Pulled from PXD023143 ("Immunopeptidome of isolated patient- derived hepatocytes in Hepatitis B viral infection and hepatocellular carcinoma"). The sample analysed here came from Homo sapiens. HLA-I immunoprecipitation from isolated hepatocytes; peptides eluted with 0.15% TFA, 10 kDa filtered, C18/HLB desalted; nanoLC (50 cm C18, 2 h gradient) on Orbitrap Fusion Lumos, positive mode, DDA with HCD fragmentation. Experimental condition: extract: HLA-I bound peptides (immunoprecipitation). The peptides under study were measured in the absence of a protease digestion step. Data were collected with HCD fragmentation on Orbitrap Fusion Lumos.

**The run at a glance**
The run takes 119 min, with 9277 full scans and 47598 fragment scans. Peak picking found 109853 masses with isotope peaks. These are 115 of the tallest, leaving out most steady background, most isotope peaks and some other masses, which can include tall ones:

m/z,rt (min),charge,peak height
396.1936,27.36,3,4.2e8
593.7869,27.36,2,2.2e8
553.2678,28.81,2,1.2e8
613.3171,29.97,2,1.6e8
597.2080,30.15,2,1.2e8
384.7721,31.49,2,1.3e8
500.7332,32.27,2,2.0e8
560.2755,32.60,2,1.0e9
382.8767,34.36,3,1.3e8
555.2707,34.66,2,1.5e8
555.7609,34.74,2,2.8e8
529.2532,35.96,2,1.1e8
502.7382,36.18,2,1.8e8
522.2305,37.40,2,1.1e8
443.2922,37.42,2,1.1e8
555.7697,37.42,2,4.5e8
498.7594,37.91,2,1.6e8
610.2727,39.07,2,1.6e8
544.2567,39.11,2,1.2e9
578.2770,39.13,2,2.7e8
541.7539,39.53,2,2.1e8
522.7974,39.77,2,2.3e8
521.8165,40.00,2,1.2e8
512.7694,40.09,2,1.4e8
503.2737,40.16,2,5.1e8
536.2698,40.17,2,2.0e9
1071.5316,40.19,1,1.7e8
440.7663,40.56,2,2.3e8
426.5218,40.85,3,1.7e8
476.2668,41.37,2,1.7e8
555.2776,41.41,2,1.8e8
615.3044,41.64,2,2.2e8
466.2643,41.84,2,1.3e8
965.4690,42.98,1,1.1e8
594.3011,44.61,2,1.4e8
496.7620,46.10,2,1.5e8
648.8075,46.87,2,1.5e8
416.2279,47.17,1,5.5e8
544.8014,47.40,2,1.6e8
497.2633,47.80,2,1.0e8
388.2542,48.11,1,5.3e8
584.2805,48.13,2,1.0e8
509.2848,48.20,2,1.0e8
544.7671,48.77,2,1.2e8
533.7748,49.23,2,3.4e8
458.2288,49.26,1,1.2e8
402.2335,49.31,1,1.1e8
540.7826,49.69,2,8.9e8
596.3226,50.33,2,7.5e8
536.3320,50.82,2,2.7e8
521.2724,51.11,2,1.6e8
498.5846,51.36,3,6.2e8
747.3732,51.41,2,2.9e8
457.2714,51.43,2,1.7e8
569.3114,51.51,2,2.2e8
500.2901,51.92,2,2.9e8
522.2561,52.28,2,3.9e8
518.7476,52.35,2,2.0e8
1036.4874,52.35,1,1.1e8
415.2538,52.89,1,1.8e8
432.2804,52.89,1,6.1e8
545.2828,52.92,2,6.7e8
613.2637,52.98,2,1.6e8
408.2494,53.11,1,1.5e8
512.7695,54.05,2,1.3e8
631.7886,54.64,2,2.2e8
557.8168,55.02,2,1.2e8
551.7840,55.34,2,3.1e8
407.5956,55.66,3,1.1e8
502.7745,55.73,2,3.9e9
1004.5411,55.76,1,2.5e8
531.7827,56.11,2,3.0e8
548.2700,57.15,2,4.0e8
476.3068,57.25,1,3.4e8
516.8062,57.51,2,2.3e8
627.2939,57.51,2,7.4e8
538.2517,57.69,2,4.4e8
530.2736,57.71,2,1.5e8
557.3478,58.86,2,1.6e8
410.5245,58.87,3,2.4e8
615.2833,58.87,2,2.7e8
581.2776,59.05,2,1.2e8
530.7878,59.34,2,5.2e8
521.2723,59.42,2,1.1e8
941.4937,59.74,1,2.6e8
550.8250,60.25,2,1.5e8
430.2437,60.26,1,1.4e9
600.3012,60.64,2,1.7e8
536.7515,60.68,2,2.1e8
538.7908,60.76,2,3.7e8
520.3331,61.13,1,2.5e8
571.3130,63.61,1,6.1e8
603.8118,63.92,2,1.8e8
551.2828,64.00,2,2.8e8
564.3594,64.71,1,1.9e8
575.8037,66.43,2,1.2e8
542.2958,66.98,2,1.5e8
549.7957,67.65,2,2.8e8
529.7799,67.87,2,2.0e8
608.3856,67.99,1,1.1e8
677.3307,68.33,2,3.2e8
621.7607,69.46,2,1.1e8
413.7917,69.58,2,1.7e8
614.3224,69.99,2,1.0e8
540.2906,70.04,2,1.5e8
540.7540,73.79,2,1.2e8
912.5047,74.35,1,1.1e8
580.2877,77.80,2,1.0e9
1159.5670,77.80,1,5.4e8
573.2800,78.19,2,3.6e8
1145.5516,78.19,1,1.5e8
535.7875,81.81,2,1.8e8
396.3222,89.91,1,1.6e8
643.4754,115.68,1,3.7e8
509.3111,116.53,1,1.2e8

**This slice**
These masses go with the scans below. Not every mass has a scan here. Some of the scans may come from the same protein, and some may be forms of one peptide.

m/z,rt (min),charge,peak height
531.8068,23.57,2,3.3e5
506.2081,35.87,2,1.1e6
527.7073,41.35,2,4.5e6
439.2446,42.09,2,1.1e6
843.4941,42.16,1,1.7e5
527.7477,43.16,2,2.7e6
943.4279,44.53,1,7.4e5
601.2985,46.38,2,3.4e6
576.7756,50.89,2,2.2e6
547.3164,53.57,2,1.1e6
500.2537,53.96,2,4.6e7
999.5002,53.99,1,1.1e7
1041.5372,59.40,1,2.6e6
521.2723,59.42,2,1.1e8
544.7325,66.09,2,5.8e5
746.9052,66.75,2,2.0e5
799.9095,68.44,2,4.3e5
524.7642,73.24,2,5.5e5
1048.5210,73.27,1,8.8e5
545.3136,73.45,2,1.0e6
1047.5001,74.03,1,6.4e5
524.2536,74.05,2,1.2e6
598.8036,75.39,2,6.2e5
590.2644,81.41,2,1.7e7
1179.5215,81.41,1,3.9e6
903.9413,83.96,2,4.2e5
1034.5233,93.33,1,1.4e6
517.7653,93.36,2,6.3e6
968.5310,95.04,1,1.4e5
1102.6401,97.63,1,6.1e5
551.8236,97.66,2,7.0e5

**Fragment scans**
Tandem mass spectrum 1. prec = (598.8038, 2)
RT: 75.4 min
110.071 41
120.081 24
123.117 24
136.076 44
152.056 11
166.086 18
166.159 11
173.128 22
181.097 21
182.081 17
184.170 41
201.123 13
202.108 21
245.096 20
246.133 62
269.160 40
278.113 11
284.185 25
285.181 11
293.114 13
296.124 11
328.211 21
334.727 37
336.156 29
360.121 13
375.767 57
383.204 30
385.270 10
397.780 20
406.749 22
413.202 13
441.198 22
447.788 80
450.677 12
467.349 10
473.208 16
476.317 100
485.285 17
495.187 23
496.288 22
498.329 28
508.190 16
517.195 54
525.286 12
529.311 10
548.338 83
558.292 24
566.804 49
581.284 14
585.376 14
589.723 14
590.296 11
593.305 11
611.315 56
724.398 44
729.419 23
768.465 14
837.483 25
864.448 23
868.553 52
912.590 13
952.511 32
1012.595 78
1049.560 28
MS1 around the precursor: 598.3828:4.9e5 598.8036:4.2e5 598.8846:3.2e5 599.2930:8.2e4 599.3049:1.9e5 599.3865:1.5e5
Best hit: M(ox)PDLLDINHL (0.99)
Fragment matches: 110.071 [imm(H)], 181.097 [b2-CH4SO], 245.096 [b2], 269.160 [y2], 296.124 [b3-CH4SO], 360.121 [b3], 383.204 [y3], 473.208 [b4], 496.288 [y4], 525.286 [y9 2+], 566.804 [p-CH4SO 2+], 593.305 [y5-H2O], 611.315 [y5], 724.398 [y6], 837.483 [y7], 864.448 [b8-CH4SO], 952.511 [y8], 1049.560 [y9]

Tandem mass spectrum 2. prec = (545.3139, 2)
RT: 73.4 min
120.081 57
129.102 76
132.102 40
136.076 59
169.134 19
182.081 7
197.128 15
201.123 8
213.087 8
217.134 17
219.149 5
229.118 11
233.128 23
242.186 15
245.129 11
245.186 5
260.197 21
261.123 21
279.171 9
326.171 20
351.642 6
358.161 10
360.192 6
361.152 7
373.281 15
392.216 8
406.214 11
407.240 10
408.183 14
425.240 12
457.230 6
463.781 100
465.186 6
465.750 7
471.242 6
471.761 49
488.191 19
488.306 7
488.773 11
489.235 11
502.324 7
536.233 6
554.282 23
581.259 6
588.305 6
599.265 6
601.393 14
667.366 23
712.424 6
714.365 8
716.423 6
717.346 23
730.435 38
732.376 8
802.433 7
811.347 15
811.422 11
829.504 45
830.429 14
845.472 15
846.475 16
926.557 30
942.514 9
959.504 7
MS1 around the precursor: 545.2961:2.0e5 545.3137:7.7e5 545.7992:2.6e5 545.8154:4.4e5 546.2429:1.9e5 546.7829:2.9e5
Best hit: YPVEVELKL (0.99)
Fragment matches: 132.102 [y1], 136.076 [imm(Y)], 169.134 [internal PV-CO], 197.128 [internal PV], 201.123 [internal VE-CO], 229.118 [internal VE], 233.128 [a2], 242.186 [y2-H2O], 260.197 [y2], 261.123 [b2], 326.171 [internal PVE], 358.161 [internal EVE], 360.192 [b3], 373.281 [y3], 425.240 [internal PVEV], 457.230 [internal VEVE], 463.781 [y8 2+], 471.242 [internal EVEL], 489.235 [b4], 502.324 [y4], 554.282 [internal PVEVE], 588.305 [b5], 601.393 [y5], 667.366 [internal PVEVEL], 712.424 [y6-H2O], 717.346 [b6], 730.435 [y6], 802.433 [a7], 829.504 [y7], 830.429 [b7], 926.557 [y8]

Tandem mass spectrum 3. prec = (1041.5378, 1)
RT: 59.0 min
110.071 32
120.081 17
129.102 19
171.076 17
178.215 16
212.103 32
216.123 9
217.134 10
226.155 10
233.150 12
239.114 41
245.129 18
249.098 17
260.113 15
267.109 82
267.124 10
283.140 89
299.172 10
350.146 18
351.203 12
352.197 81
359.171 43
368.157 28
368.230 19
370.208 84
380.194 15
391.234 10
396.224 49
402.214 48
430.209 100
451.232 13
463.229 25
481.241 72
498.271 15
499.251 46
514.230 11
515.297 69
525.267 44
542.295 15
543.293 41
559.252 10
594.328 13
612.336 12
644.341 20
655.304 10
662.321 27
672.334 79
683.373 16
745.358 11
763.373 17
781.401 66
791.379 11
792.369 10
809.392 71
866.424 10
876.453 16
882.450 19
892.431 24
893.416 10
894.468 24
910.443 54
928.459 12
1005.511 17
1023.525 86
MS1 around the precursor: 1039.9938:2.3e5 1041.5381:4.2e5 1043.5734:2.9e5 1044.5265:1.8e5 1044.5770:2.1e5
Best hit: FPNAIEHTL (0.99)
Fragment matches: 110.071 [imm(H)], 120.081 [imm(F)], 212.103 [internal PN], 217.134 [a2], 233.150 [y2], 239.114 [internal HT], 245.129 [b2], 249.098 [internal EH-H2O], 267.109 [internal EH], 283.140 [internal PNA], 299.172 [internal NAI], 350.146 [internal EHT-H2O], 352.197 [y3-H2O], 359.171 [b3], 368.157 [internal EHT], 370.208 [y3], 380.194 [internal IEH], 396.224 [internal PNAI], 402.214 [a4], 430.209 [b4], 451.232 [internal AIEH], 481.241 [y4-H2O], 499.251 [y4], 515.297 [a5], 525.267 [internal PNAIE], 543.293 [b5], 594.328 [y5-H2O], 612.336 [y5], 644.341 [a6], 655.304 [b6-NH3], 662.321 [internal PNAIEH], 672.334 [b6], 683.373 [y6], 781.401 [a7], 791.379 [b7-H2O], 792.369 [b7-NH3], 809.392 [b7], 876.453 [y8-H2O], 882.450 [a8], 892.431 [b8-H2O], 893.416 [b8-NH3], 894.468 [y8], 910.443 [b8], 1023.525 [p-H2O]

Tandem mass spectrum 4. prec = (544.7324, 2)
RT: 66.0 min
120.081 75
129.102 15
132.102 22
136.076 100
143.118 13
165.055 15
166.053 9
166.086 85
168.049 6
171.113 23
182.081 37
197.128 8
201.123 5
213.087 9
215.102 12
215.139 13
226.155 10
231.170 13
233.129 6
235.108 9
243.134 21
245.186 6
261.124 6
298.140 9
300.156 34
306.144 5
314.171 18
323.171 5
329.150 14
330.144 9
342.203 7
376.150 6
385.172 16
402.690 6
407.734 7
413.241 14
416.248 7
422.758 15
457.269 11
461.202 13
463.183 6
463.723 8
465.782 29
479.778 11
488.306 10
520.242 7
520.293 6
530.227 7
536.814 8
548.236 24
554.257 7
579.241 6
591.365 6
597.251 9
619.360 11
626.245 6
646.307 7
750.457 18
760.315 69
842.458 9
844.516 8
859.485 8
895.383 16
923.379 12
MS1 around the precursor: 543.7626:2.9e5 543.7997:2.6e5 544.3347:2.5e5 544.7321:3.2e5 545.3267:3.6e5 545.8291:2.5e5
Best hit: YPAESPDYF (0.99)
Fragment matches: 120.081 [imm(F)], 136.076 [imm(Y)], 166.086 [y1], 213.087 [internal PD], 233.129 [a2], 261.124 [b2], 298.140 [internal PAE], 329.150 [y2], 376.150 [internal PDY], 385.172 [internal PAES], 461.202 [b4], 463.183 [internal SPDY], 520.242 [a5], 530.227 [b5-H2O], 548.236 [b5], 597.251 [internal PAESPD], 760.315 [b7], 895.383 [a8], 923.379 [b8]

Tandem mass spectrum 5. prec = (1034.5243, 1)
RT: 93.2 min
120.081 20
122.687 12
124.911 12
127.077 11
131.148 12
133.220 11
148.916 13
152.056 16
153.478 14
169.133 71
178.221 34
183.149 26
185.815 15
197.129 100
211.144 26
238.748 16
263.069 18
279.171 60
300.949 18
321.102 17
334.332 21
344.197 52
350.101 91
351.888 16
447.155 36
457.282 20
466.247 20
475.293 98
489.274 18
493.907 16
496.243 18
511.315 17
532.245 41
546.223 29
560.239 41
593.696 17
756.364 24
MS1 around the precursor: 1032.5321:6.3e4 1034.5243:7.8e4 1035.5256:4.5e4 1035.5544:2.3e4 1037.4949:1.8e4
Best hit: SM(ox)DPLPVFL (0.99)
Fragment matches: 120.081 [imm(F)], 279.171 [y2], 344.197 [internal PVF], 350.101 [b3], 447.155 [b4], 457.282 [y4-H2O], 475.293 [y4], 496.243 [b5-CH4SO], 532.245 [a5], 560.239 [b5], 756.364 [b7]

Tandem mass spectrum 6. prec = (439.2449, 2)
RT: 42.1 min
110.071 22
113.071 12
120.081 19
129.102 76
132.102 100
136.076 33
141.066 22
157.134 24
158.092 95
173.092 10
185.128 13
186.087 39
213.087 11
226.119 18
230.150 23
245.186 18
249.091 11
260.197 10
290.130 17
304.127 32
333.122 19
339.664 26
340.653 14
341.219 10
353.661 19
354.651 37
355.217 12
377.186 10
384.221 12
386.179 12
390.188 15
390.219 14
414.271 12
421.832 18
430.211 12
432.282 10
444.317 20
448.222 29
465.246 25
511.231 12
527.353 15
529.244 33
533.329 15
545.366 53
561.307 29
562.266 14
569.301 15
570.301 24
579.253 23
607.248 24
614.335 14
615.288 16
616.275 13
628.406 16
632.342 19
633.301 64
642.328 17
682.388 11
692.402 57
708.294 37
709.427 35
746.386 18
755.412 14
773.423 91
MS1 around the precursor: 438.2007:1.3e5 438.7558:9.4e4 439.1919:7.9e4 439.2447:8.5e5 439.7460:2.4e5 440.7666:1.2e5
Best hit: NAM(ox)TKALL (0.99)
Fragment matches: 132.102 [y1], 158.092 [a2], 186.087 [b2], 245.186 [y2], 333.122 [b3], 377.186 [internal M(ox)TK], 414.271 [internal TKAL], 444.317 [y4], 448.222 [internal AM(ox)TK], 527.353 [y5-H2O], 545.366 [y5], 562.266 [b5], 569.301 [b6-CH4SO], 615.288 [b6-H2O], 616.275 [b6-NH3], 628.406 [y6-CH4SO], 633.301 [b6], 682.388 [b7-CH4SO], 692.402 [y6], 746.386 [b7]

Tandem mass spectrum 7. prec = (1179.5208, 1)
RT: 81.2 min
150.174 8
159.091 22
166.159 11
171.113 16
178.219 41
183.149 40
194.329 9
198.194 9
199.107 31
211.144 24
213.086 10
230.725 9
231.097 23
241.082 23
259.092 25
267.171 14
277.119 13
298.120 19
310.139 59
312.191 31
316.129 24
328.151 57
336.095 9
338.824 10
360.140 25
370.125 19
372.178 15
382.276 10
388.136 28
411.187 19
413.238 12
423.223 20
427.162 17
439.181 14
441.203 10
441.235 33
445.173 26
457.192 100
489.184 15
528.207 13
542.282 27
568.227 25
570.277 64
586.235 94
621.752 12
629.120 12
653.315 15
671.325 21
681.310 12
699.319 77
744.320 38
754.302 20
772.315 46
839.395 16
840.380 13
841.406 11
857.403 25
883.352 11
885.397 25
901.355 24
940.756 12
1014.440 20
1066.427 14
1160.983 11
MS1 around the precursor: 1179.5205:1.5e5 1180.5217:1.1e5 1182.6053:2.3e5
Best hit: LPTEEEWEF (0.99)
Fragment matches: 159.091 [imm(W)], 183.149 [a2], 211.144 [b2], 277.119 [y2-H2O], 310.139 [internal PTE-H2O], 312.191 [b3], 328.151 [internal PTE], 360.140 [internal TEE], 370.125 [internal EEE-H2O], 388.136 [internal EEE], 413.238 [a4], 423.223 [b4-H2O], 427.162 [internal EEW-H2O], 441.235 [b4], 445.173 [internal EEW], 457.192 [internal PTEE], 489.184 [internal TEEE], 542.282 [a5], 570.277 [b5], 586.235 [internal PTEEE], 671.325 [a6], 681.310 [b6-H2O], 699.319 [b6], 772.315 [internal PTEEEW], 857.403 [a7], 885.397 [b7], 1014.440 [b8], 1066.427 [y8]

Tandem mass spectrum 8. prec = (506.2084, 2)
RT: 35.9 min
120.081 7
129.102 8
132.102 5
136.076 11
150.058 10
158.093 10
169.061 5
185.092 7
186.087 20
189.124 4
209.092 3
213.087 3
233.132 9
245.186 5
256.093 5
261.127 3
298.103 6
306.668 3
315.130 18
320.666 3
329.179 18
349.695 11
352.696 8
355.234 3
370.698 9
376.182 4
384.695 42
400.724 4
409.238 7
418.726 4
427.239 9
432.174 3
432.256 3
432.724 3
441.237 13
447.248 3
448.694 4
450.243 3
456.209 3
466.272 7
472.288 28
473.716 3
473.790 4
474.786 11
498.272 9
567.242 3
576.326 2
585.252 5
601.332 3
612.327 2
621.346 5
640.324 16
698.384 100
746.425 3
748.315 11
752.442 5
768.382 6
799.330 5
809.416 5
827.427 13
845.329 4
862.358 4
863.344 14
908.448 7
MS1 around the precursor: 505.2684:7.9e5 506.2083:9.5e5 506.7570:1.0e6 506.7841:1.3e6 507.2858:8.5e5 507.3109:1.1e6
Best hit: DPDKEYNM (0.90)
Fragment matches: 136.076 [imm(Y)], 150.058 [y1], 185.092 [a2], 213.087 [b2], 448.694 [y7 2+], 456.209 [b4], 567.242 [b5-H2O], 585.252 [b5], 748.315 [b6], 799.330 [y6], 845.329 [b7-NH3], 862.358 [b7]

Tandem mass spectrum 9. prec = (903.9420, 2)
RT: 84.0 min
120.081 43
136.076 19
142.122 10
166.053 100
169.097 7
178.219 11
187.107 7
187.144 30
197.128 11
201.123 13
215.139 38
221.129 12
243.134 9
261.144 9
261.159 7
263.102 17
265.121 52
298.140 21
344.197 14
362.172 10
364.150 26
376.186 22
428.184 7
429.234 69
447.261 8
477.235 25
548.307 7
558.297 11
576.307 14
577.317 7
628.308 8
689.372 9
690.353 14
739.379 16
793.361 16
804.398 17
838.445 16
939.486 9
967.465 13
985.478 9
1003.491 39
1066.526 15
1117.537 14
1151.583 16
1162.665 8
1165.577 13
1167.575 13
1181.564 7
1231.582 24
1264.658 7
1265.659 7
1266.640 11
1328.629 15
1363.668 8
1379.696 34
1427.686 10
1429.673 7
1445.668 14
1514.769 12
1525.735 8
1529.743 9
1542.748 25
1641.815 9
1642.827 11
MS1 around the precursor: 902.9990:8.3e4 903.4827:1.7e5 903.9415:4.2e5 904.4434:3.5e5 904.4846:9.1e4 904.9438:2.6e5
Best hit: LTFDVNNPLHLDYVM(ox) (0.99)
Fragment matches: 120.081 [imm(F)], 136.076 [imm(Y)], 166.053 [y1], 187.144 [a2], 197.128 [b2-H2O], 201.123 [y2-CH4SO], 215.139 [b2], 263.102 [internal FD], 265.121 [y2], 344.197 [b3-H2O], 362.172 [internal FDV], 364.150 [internal TFD], 428.184 [y3], 477.235 [b4], 548.307 [a5], 558.297 [b5-H2O], 576.307 [b5], 690.353 [b6], 739.379 [internal PLHLDY], 793.361 [y6], 804.398 [b7], 985.478 [y8-H2O], 1003.491 [y8], 1117.537 [y9], 1151.583 [b10], 1167.575 [y10-CH4SO], 1231.582 [y10], 1264.658 [b11], 1265.659 [b11 M+1], 1266.640 [y11-CH4SO], 1379.696 [b12], 1445.668 [y12], 1514.769 [a13], 1525.735 [b13-NH3], 1542.748 [b13], 1641.815 [b14], 1642.827 [b14 M+1]

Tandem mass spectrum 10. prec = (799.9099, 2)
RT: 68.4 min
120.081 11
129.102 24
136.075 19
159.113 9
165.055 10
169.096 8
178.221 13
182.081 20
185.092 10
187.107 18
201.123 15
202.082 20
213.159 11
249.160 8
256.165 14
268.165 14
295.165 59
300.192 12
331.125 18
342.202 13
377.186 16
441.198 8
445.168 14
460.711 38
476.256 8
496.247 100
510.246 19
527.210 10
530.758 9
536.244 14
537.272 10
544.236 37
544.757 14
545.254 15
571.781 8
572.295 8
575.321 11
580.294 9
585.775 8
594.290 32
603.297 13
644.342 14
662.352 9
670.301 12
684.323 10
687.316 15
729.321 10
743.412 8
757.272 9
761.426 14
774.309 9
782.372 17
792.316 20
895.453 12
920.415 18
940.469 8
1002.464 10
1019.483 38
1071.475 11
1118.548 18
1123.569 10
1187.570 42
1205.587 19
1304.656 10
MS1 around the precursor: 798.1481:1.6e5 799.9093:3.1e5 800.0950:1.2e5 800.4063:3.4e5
Best hit: NSENVTM(ox)KVVSVLY (0.99)
Fragment matches: 136.075 [imm(Y)], 159.113 [internal VS-CO], 169.096 [internal VS-H2O], 182.081 [y1], 187.107 [internal VS], 201.123 [internal VT], 202.082 [b2], 213.159 [internal VL], 295.165 [y2], 300.192 [internal SVL], 331.125 [b3], 377.186 [internal TM(ox)K], 445.168 [b4], 460.711 [b8 2+], 476.256 [internal VTM(ox)K], 510.246 [b9 2+], 527.210 [b5-NH3], 544.236 [b5], 594.290 [b11-H2O 2+], 603.297 [b11 2+], 774.309 [b7-H2O], 792.316 [b7], 920.415 [b8], 1002.464 [b9-NH3], 1019.483 [b9], 1118.548 [b10], 1187.570 [b11-H2O], 1205.587 [b11], 1304.656 [b12]

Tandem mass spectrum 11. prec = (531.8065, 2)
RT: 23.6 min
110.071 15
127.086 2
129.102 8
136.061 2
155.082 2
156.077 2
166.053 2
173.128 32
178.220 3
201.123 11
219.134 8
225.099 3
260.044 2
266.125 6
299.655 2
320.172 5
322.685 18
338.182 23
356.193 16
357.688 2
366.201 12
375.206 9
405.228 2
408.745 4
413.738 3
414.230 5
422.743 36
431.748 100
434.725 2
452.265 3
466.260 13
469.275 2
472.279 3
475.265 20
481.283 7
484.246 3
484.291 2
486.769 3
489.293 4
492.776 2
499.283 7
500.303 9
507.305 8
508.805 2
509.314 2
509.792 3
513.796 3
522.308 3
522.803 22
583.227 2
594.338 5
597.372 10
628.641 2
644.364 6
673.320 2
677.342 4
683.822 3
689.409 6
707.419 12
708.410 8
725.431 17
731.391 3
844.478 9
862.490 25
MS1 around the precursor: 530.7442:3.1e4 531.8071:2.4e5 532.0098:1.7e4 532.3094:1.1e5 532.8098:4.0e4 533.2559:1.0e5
Best hit: TVHQKIHSL (0.99)
Fragment matches: 110.071 [imm(H)], 173.128 [a2], 201.123 [b2], 219.134 [y2], 225.099 [internal HS], 266.125 [internal HQ], 320.172 [b3-H2O], 338.182 [b3], 356.193 [y3], 413.738 [b7-H2O 2+], 414.230 [b7-NH3 2+], 422.743 [b7 2+], 431.748 [y7 2+], 466.260 [b8 2+], 469.275 [y4], 472.279 [y8-H2O 2+], 481.283 [y8 2+], 507.305 [internal HQKI], 522.803 [p-H2O 2+], 594.338 [b5], 597.372 [y5], 689.409 [b6-H2O], 707.419 [b6], 708.410 [y6-NH3], 725.431 [y6], 844.478 [b7], 862.490 [y7]

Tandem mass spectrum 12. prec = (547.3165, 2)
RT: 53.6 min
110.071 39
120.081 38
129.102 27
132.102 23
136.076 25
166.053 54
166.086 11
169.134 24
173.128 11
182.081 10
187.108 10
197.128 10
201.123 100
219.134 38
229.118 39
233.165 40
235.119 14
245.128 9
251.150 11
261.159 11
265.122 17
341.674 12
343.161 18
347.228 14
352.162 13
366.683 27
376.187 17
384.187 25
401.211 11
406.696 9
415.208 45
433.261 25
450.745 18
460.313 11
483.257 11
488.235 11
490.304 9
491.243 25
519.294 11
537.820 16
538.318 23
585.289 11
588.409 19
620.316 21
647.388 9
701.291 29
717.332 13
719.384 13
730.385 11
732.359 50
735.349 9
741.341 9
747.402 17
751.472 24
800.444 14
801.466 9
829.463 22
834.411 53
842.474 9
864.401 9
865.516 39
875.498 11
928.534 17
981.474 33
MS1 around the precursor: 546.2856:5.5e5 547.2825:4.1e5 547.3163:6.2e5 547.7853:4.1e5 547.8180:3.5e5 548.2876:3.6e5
Best hit: DLNYKLKSL (0.99)
Fragment matches: 132.102 [y1], 136.076 [imm(Y)], 201.123 [a2], 219.134 [y2], 229.118 [b2], 343.161 [b3], 347.228 [y3], 433.261 [y7 2+], 460.313 [y4], 519.294 [internal LNYK], 588.409 [y5], 730.385 [b6-NH3], 747.402 [b6], 751.472 [y6], 865.516 [y7], 875.498 [b7]

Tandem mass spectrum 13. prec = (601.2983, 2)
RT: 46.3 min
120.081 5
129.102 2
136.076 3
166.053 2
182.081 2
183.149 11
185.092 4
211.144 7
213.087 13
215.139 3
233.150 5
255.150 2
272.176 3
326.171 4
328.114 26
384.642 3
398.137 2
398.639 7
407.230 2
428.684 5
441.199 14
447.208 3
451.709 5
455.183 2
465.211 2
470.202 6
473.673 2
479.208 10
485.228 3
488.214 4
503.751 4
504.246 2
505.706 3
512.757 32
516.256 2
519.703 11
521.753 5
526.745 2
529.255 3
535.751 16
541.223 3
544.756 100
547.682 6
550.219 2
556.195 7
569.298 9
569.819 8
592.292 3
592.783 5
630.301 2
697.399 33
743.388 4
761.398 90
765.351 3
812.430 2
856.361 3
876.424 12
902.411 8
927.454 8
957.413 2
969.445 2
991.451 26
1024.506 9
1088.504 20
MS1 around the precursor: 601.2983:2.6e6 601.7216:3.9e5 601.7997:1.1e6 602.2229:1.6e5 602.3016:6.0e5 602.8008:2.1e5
Best hit: LPDDPRQM(ox)TL (0.99)
Fragment matches: 183.149 [a2], 185.092 [internal PD-CO], 211.144 [b2], 213.087 [internal PD], 215.139 [y2-H2O], 233.150 [y2], 326.171 [b3], 328.114 [internal PDD], 441.199 [b4], 485.228 [b8 2+], 512.757 [y9-CH4SO 2+], 526.745 [b9-H2O 2+], 529.255 [internal PRQM(ox)], 535.751 [b9 2+], 544.756 [y9 2+], 569.298 [p-CH4SO 2+], 592.292 [p-H2O 2+], 592.783 [p-NH3 2+], 630.301 [internal PRQM(ox)T], 697.399 [y6-CH4SO], 743.388 [y6-H2O], 761.398 [y6], 812.430 [y7-CH4SO], 876.424 [y7], 927.454 [y8-CH4SO], 969.445 [b8], 991.451 [y8], 1024.506 [y9-CH4SO], 1088.504 [y9]

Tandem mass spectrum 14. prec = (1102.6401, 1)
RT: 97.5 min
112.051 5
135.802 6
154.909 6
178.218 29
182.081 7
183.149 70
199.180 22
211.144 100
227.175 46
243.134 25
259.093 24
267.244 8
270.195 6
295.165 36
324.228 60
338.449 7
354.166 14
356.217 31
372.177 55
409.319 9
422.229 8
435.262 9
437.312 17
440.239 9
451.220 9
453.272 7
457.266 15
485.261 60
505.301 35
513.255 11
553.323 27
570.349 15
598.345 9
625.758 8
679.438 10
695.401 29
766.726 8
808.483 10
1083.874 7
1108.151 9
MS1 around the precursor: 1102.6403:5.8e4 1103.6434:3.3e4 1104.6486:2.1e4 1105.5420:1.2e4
Best hit: LLEELPILY (0.99)
Fragment matches: 182.081 [y1], 199.180 [a2], 227.175 [b2], 295.165 [y2], 324.228 [internal LPI], 354.166 [internal LEE-H2O], 356.217 [b3], 372.177 [internal LEE], 437.312 [internal LPIL], 453.272 [internal ELPI], 457.266 [a4], 485.261 [b4], 505.301 [y4], 570.349 [a5], 598.345 [b5], 695.401 [b6], 808.483 [b7]

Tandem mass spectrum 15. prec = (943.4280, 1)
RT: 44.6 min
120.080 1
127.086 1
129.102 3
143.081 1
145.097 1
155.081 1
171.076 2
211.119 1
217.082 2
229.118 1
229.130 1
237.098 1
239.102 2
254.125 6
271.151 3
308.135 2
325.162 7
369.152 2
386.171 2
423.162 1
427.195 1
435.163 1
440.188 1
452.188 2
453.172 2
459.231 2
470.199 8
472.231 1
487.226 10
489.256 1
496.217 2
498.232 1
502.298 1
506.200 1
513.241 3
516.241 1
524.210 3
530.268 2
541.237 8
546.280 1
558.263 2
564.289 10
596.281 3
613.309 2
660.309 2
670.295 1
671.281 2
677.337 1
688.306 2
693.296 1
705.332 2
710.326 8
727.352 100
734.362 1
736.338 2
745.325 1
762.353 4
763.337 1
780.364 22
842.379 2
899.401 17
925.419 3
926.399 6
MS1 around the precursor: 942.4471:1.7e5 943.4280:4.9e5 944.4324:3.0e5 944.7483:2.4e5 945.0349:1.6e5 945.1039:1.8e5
Best hit: TDNRAFGY (0.99)
Fragment matches: 120.080 [imm(F)], 217.082 [b2], 239.102 [y2], 271.151 [internal NR], 386.171 [y3], 459.231 [a4], 470.199 [b4-NH3], 487.226 [b4], 489.256 [internal NRAF], 530.268 [a5], 541.237 [b5-NH3], 558.263 [b5], 596.281 [y5-NH3], 613.309 [y5], 677.337 [a6], 688.306 [b6-NH3], 705.332 [b6], 710.326 [y6-NH3], 727.352 [y6], 734.362 [a7], 745.325 [b7-NH3], 762.353 [b7], 842.379 [y7], 925.419 [p-H2O], 926.399 [p-NH3]

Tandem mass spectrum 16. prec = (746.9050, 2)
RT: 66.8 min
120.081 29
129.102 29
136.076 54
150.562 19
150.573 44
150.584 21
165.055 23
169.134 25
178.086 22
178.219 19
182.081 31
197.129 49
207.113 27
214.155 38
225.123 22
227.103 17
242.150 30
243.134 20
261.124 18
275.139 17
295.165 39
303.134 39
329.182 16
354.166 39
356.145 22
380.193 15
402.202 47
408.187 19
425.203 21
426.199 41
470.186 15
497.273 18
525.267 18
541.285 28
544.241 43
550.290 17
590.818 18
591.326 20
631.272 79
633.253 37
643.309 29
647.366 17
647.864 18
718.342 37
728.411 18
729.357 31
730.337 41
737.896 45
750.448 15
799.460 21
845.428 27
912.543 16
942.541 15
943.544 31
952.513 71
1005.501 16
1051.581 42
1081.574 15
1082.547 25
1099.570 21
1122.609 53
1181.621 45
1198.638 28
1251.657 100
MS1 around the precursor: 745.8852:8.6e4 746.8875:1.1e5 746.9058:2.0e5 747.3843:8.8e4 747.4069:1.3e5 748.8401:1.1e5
Best hit: QLEAVSDRVTVLY (0.99)
Fragment matches: 136.076 [imm(Y)], 182.081 [y1], 214.155 [a2], 225.123 [b2-NH3], 242.150 [b2], 243.134 [internal LE], 295.165 [y2], 354.166 [b3-NH3], 425.203 [b4-NH3], 541.285 [b10-H2O 2+], 550.290 [b10 2+], 590.818 [b11-H2O 2+], 647.366 [b12-H2O 2+], 647.864 [b12-NH3 2+], 737.896 [p-H2O 2+], 750.448 [y6], 952.513 [y8], 1051.581 [y9], 1081.574 [b10-H2O], 1082.547 [b10-NH3], 1099.570 [b10], 1122.609 [y10], 1181.621 [b11-NH3], 1198.638 [b11], 1251.657 [y11]

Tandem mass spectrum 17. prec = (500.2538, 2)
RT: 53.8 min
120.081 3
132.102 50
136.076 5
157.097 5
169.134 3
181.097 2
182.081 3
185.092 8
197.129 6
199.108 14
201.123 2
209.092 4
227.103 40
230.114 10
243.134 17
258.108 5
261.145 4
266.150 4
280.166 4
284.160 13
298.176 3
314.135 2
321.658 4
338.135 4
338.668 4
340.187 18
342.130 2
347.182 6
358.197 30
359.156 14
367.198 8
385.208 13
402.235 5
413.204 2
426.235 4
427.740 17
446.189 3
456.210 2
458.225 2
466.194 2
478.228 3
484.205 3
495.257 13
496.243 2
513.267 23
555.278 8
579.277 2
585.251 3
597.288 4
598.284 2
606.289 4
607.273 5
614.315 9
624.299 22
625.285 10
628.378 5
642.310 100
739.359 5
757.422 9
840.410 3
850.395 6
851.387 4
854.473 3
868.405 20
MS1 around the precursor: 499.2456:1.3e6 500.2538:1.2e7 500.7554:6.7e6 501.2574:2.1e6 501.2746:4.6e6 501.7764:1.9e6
Best hit: SPVTQEPEL (0.98)
Fragment matches: 132.102 [y1], 157.097 [a2], 169.134 [internal PV-CO], 185.092 [b2], 197.129 [internal PV], 199.108 [internal EP-CO], 201.123 [internal VT], 209.092 [internal EP-H2O], 227.103 [internal EP], 230.114 [internal TQ], 243.134 [y2-H2O], 258.108 [internal QE], 261.145 [y2], 266.150 [b3-H2O], 280.166 [internal PVT-H2O], 284.160 [b3], 298.176 [internal PVT], 340.187 [y3-H2O], 358.197 [y3], 359.156 [internal TQE], 367.198 [b4-H2O], 385.208 [b4], 426.235 [internal PVTQ], 456.210 [internal TQEP], 458.225 [internal VTQE], 484.205 [internal QEPE], 495.257 [b5-H2O], 496.243 [b5-NH3], 513.267 [b5], 555.278 [internal PVTQE], 597.288 [y5-H2O], 614.315 [a6], 624.299 [b6-H2O], 625.285 [b6-NH3], 642.310 [b6], 739.359 [b7], 840.410 [a8], 850.395 [b8-H2O], 868.405 [b8]

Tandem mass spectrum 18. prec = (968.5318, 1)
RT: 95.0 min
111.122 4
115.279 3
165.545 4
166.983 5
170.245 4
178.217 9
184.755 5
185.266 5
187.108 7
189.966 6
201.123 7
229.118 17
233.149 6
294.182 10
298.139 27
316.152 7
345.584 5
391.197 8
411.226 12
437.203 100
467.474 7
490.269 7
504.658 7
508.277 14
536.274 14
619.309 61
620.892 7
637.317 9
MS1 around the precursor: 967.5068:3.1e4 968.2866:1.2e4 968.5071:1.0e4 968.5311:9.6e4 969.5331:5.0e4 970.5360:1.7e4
Best hit: (pyro)-QPIDVTVTL (0.98)
Fragment matches: 201.123 [internal VT], 229.118 [internal ID], 233.149 [y2], 294.182 [a3], 298.139 [internal DVT-H2O], 316.152 [internal DVT], 437.203 [b4], 508.277 [a5], 536.274 [b5], 619.309 [b6-H2O], 637.317 [b6]

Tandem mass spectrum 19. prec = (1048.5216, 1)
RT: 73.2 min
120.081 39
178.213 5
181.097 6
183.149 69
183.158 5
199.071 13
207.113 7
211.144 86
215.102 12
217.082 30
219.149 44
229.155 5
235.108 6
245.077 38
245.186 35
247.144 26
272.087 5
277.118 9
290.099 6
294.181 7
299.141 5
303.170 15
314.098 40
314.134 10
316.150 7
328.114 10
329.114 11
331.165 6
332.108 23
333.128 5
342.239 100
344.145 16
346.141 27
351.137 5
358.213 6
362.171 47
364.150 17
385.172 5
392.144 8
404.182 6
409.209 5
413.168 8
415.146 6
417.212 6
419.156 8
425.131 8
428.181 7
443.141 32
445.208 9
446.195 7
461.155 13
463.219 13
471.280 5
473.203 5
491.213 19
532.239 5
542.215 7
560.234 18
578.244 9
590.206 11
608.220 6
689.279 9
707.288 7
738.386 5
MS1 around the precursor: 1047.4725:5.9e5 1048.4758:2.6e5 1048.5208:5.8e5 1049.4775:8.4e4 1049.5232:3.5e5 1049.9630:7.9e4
Best hit: FVDESEPLL (0.99)
Fragment matches: 120.081 [imm(F)], 219.149 [a2], 245.186 [y2], 247.144 [b2], 314.098 [internal DES-H2O], 314.134 [internal SEP], 332.108 [internal DES], 342.239 [y3], 344.145 [internal VDE], 362.171 [b3], 463.219 [a4], 471.280 [y4], 473.203 [b4-H2O], 491.213 [b4], 560.234 [b5-H2O], 578.244 [b5], 689.279 [b6-H2O], 707.288 [b6]

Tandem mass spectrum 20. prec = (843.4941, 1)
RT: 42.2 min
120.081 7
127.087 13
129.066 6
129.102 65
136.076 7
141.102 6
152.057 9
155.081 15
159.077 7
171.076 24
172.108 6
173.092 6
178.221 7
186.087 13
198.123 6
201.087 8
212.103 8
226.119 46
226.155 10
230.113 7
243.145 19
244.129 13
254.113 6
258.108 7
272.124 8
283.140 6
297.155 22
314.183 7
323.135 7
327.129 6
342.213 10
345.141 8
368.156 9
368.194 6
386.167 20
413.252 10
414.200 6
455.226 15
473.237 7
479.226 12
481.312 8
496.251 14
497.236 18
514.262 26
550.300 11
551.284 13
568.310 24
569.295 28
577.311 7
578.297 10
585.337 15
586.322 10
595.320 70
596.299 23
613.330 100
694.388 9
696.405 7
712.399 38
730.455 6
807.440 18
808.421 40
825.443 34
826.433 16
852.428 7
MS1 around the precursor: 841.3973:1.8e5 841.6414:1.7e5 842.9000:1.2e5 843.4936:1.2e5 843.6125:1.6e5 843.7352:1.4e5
Best hit: EAANKVVL (0.85)
Fragment matches: 173.092 [a2], 201.087 [b2], 244.129 [a3], 272.124 [b3], 314.183 [internal ANK], 342.213 [internal NKV], 368.156 [b4-H2O], 386.167 [b4], 413.252 [internal ANKV], 496.251 [b5-H2O], 497.236 [b5-NH3], 514.262 [b5], 585.337 [a6], 595.320 [b6-H2O], 596.299 [b6-NH3], 613.330 [b6], 694.388 [b7-H2O], 712.399 [b7]

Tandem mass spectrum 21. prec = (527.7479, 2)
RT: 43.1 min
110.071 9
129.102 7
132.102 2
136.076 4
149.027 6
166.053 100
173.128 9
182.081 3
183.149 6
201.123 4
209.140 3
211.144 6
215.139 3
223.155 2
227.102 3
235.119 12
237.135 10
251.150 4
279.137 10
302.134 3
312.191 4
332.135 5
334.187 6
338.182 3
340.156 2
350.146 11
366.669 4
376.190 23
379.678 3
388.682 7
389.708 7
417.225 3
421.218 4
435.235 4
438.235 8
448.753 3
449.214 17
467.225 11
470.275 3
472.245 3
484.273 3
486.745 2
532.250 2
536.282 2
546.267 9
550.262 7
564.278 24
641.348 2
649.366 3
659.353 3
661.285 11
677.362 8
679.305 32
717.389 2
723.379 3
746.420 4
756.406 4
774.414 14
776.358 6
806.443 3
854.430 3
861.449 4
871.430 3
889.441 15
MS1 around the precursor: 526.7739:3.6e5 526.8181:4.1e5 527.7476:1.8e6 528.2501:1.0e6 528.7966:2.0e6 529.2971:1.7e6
Best hit: DPHVTEPLM(ox) (0.99)
Fragment matches: 110.071 [imm(H)], 166.053 [y1], 173.128 [internal VT-CO], 183.149 [internal PL-CO], 201.123 [internal VT], 209.140 [internal HV-CO], 211.144 [internal PL], 215.139 [y2-CH4SO], 227.102 [internal EP], 235.119 [internal PH], 237.135 [internal HV], 279.137 [y2], 312.191 [y3-CH4SO], 332.135 [b3-H2O], 334.187 [internal PHV], 338.182 [internal HVT], 340.156 [b6 2+], 350.146 [b3], 376.190 [y3], 379.678 [b7-H2O 2+], 388.682 [b7 2+], 421.218 [a4], 435.235 [internal PHVT], 449.214 [b4], 467.225 [internal HVTE], 532.250 [b5-H2O], 550.262 [b5], 564.278 [internal PHVTE], 641.348 [y6-CH4SO], 679.305 [b6], 776.358 [b7], 861.449 [a8], 871.430 [b8-H2O], 889.441 [b8]

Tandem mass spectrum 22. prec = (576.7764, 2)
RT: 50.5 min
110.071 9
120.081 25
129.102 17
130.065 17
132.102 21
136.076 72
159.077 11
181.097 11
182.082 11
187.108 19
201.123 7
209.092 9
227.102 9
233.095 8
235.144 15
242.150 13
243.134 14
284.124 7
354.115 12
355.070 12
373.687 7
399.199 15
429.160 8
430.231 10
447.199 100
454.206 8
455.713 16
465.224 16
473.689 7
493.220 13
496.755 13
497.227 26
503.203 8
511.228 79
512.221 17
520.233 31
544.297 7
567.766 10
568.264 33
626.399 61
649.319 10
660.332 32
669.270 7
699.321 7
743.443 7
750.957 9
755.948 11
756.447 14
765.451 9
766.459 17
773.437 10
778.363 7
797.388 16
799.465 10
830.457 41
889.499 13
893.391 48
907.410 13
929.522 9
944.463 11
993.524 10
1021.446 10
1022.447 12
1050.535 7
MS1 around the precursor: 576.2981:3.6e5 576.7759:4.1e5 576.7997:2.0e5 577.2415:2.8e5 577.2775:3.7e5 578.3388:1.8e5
Best hit: (pyro)-QPFHREDQL (0.99)
Fragment matches: 110.071 [imm(H)], 120.081 [imm(F)], 132.102 [y1], 181.097 [a2], 209.092 [b2], 242.150 [y2-H2O], 243.134 [y2-NH3], 399.199 [y6 2+], 447.199 [b7 2+], 465.224 [a4], 493.220 [b4], 511.228 [b8 2+], 567.766 [p-H2O 2+], 568.264 [p-NH3 2+], 649.319 [b5], 660.332 [y5], 778.363 [b6], 797.388 [y6], 893.391 [b7], 944.463 [y7], 1021.446 [b8], 1022.447 [b8 M+1]

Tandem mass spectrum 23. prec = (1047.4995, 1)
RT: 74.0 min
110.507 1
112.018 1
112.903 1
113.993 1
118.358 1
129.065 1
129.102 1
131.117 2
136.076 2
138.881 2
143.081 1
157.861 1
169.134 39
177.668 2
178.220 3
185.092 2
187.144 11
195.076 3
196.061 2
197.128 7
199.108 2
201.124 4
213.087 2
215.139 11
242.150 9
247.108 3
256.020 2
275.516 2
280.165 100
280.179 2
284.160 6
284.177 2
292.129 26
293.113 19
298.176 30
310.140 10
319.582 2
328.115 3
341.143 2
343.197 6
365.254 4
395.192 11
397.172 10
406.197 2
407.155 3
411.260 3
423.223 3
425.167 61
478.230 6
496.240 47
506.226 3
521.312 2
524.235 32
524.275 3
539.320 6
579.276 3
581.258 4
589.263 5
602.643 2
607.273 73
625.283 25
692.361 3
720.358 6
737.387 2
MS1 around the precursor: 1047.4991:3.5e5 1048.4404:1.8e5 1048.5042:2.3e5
Best hit: (pyro)-QTDPVTLQY (0.99)
Fragment matches: 136.076 [imm(Y)], 185.092 [a2], 213.087 [b2], 280.165 [internal PVT-H2O], 292.129 [y2-H2O], 298.176 [internal PVT], 310.140 [y2], 328.115 [b3], 343.197 [internal TLQ], 397.172 [a4], 407.155 [b4-H2O], 411.260 [internal PVTL], 423.223 [y3], 425.167 [b4], 496.240 [a5], 506.226 [b5-H2O], 524.235 [b5], 524.275 [y4], 539.320 [internal PVTLQ], 607.273 [b6-H2O], 625.283 [b6], 720.358 [b7-H2O]

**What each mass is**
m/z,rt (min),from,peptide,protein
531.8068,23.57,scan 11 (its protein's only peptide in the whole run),TVHQKIHSL,ZNF35 (rests on one peptide)
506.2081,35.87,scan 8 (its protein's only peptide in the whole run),DPDKEYNM,EXOC7 (rests on one peptide)
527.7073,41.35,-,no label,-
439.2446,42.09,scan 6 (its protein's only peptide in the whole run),NAM(ox)TKALL,STOML1 (rests on one peptide)
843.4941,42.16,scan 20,EAANKVVL,COMMD8
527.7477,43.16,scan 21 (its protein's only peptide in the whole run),DPHVTEPLM(ox),SLC4A2 (rests on one peptide)
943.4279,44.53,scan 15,TDNRAFGY,DAB2
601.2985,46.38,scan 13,LPDDPRQM(ox)TL,CHURC1
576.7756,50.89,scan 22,(pyro)-QPFHREDQL,ERCC2
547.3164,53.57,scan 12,DLNYKLKSL,ROCK1
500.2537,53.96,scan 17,SPVTQEPEL,POGZ
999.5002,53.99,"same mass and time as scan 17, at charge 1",SPVTQEPEL,POGZ
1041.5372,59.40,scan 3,FPNAIEHTL,UBA1
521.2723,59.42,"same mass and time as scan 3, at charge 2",FPNAIEHTL,UBA1
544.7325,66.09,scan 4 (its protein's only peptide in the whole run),YPAESPDYF,FANCL (rests on one peptide)
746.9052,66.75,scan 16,QLEAVSDRVTVLY,COQ6
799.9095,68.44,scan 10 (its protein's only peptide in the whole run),NSENVTM(ox)KVVSVLY,VTCN1 (rests on one peptide)
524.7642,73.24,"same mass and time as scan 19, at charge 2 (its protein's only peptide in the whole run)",FVDESEPLL,TNFRSF21 (rests on one peptide)
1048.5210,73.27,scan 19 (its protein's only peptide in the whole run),FVDESEPLL,TNFRSF21 (rests on one peptide)
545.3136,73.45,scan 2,YPVEVELKL,DNASE1L1
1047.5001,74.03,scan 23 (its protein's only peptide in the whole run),(pyro)-QTDPVTLQY,HELZ2 (rests on one peptide)
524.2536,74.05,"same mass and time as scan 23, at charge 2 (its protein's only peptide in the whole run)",(pyro)-QTDPVTLQY,HELZ2 (rests on one peptide)
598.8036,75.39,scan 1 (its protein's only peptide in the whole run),M(ox)PDLLDINHL,USP13 (rests on one peptide)
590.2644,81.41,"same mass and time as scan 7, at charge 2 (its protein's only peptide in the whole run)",LPTEEEWEF,SUMF2 (rests on one peptide)
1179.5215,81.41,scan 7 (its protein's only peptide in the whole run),LPTEEEWEF,SUMF2 (rests on one peptide)
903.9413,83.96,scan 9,LTFDVNNPLHLDYVM(ox),UBA1
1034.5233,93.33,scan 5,SM(ox)DPLPVFL,POGZ
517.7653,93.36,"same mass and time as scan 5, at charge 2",SM(ox)DPLPVFL,POGZ
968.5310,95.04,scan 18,(pyro)-QPIDVTVTL,PIEZO1
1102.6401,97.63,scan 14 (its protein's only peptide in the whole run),LLEELPILY,BIN2 (rests on one peptide)
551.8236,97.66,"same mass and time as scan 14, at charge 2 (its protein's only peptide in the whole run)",LLEELPILY,BIN2 (rests on one peptide)

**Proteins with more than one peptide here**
- Scans 3 and 9: 2 peptides of Ubiquitin-like modifier-activating enzyme 1 (UBA1, P22314). These scans cover residues 637-645 and 752-766 of its 1058 residues.
- Scans 5 and 17: 2 peptides of Pogo transposable element with ZNF domain (POGZ, Q7Z3K3). These scans cover residues 721-729 and 949-957 of its 1410 residues.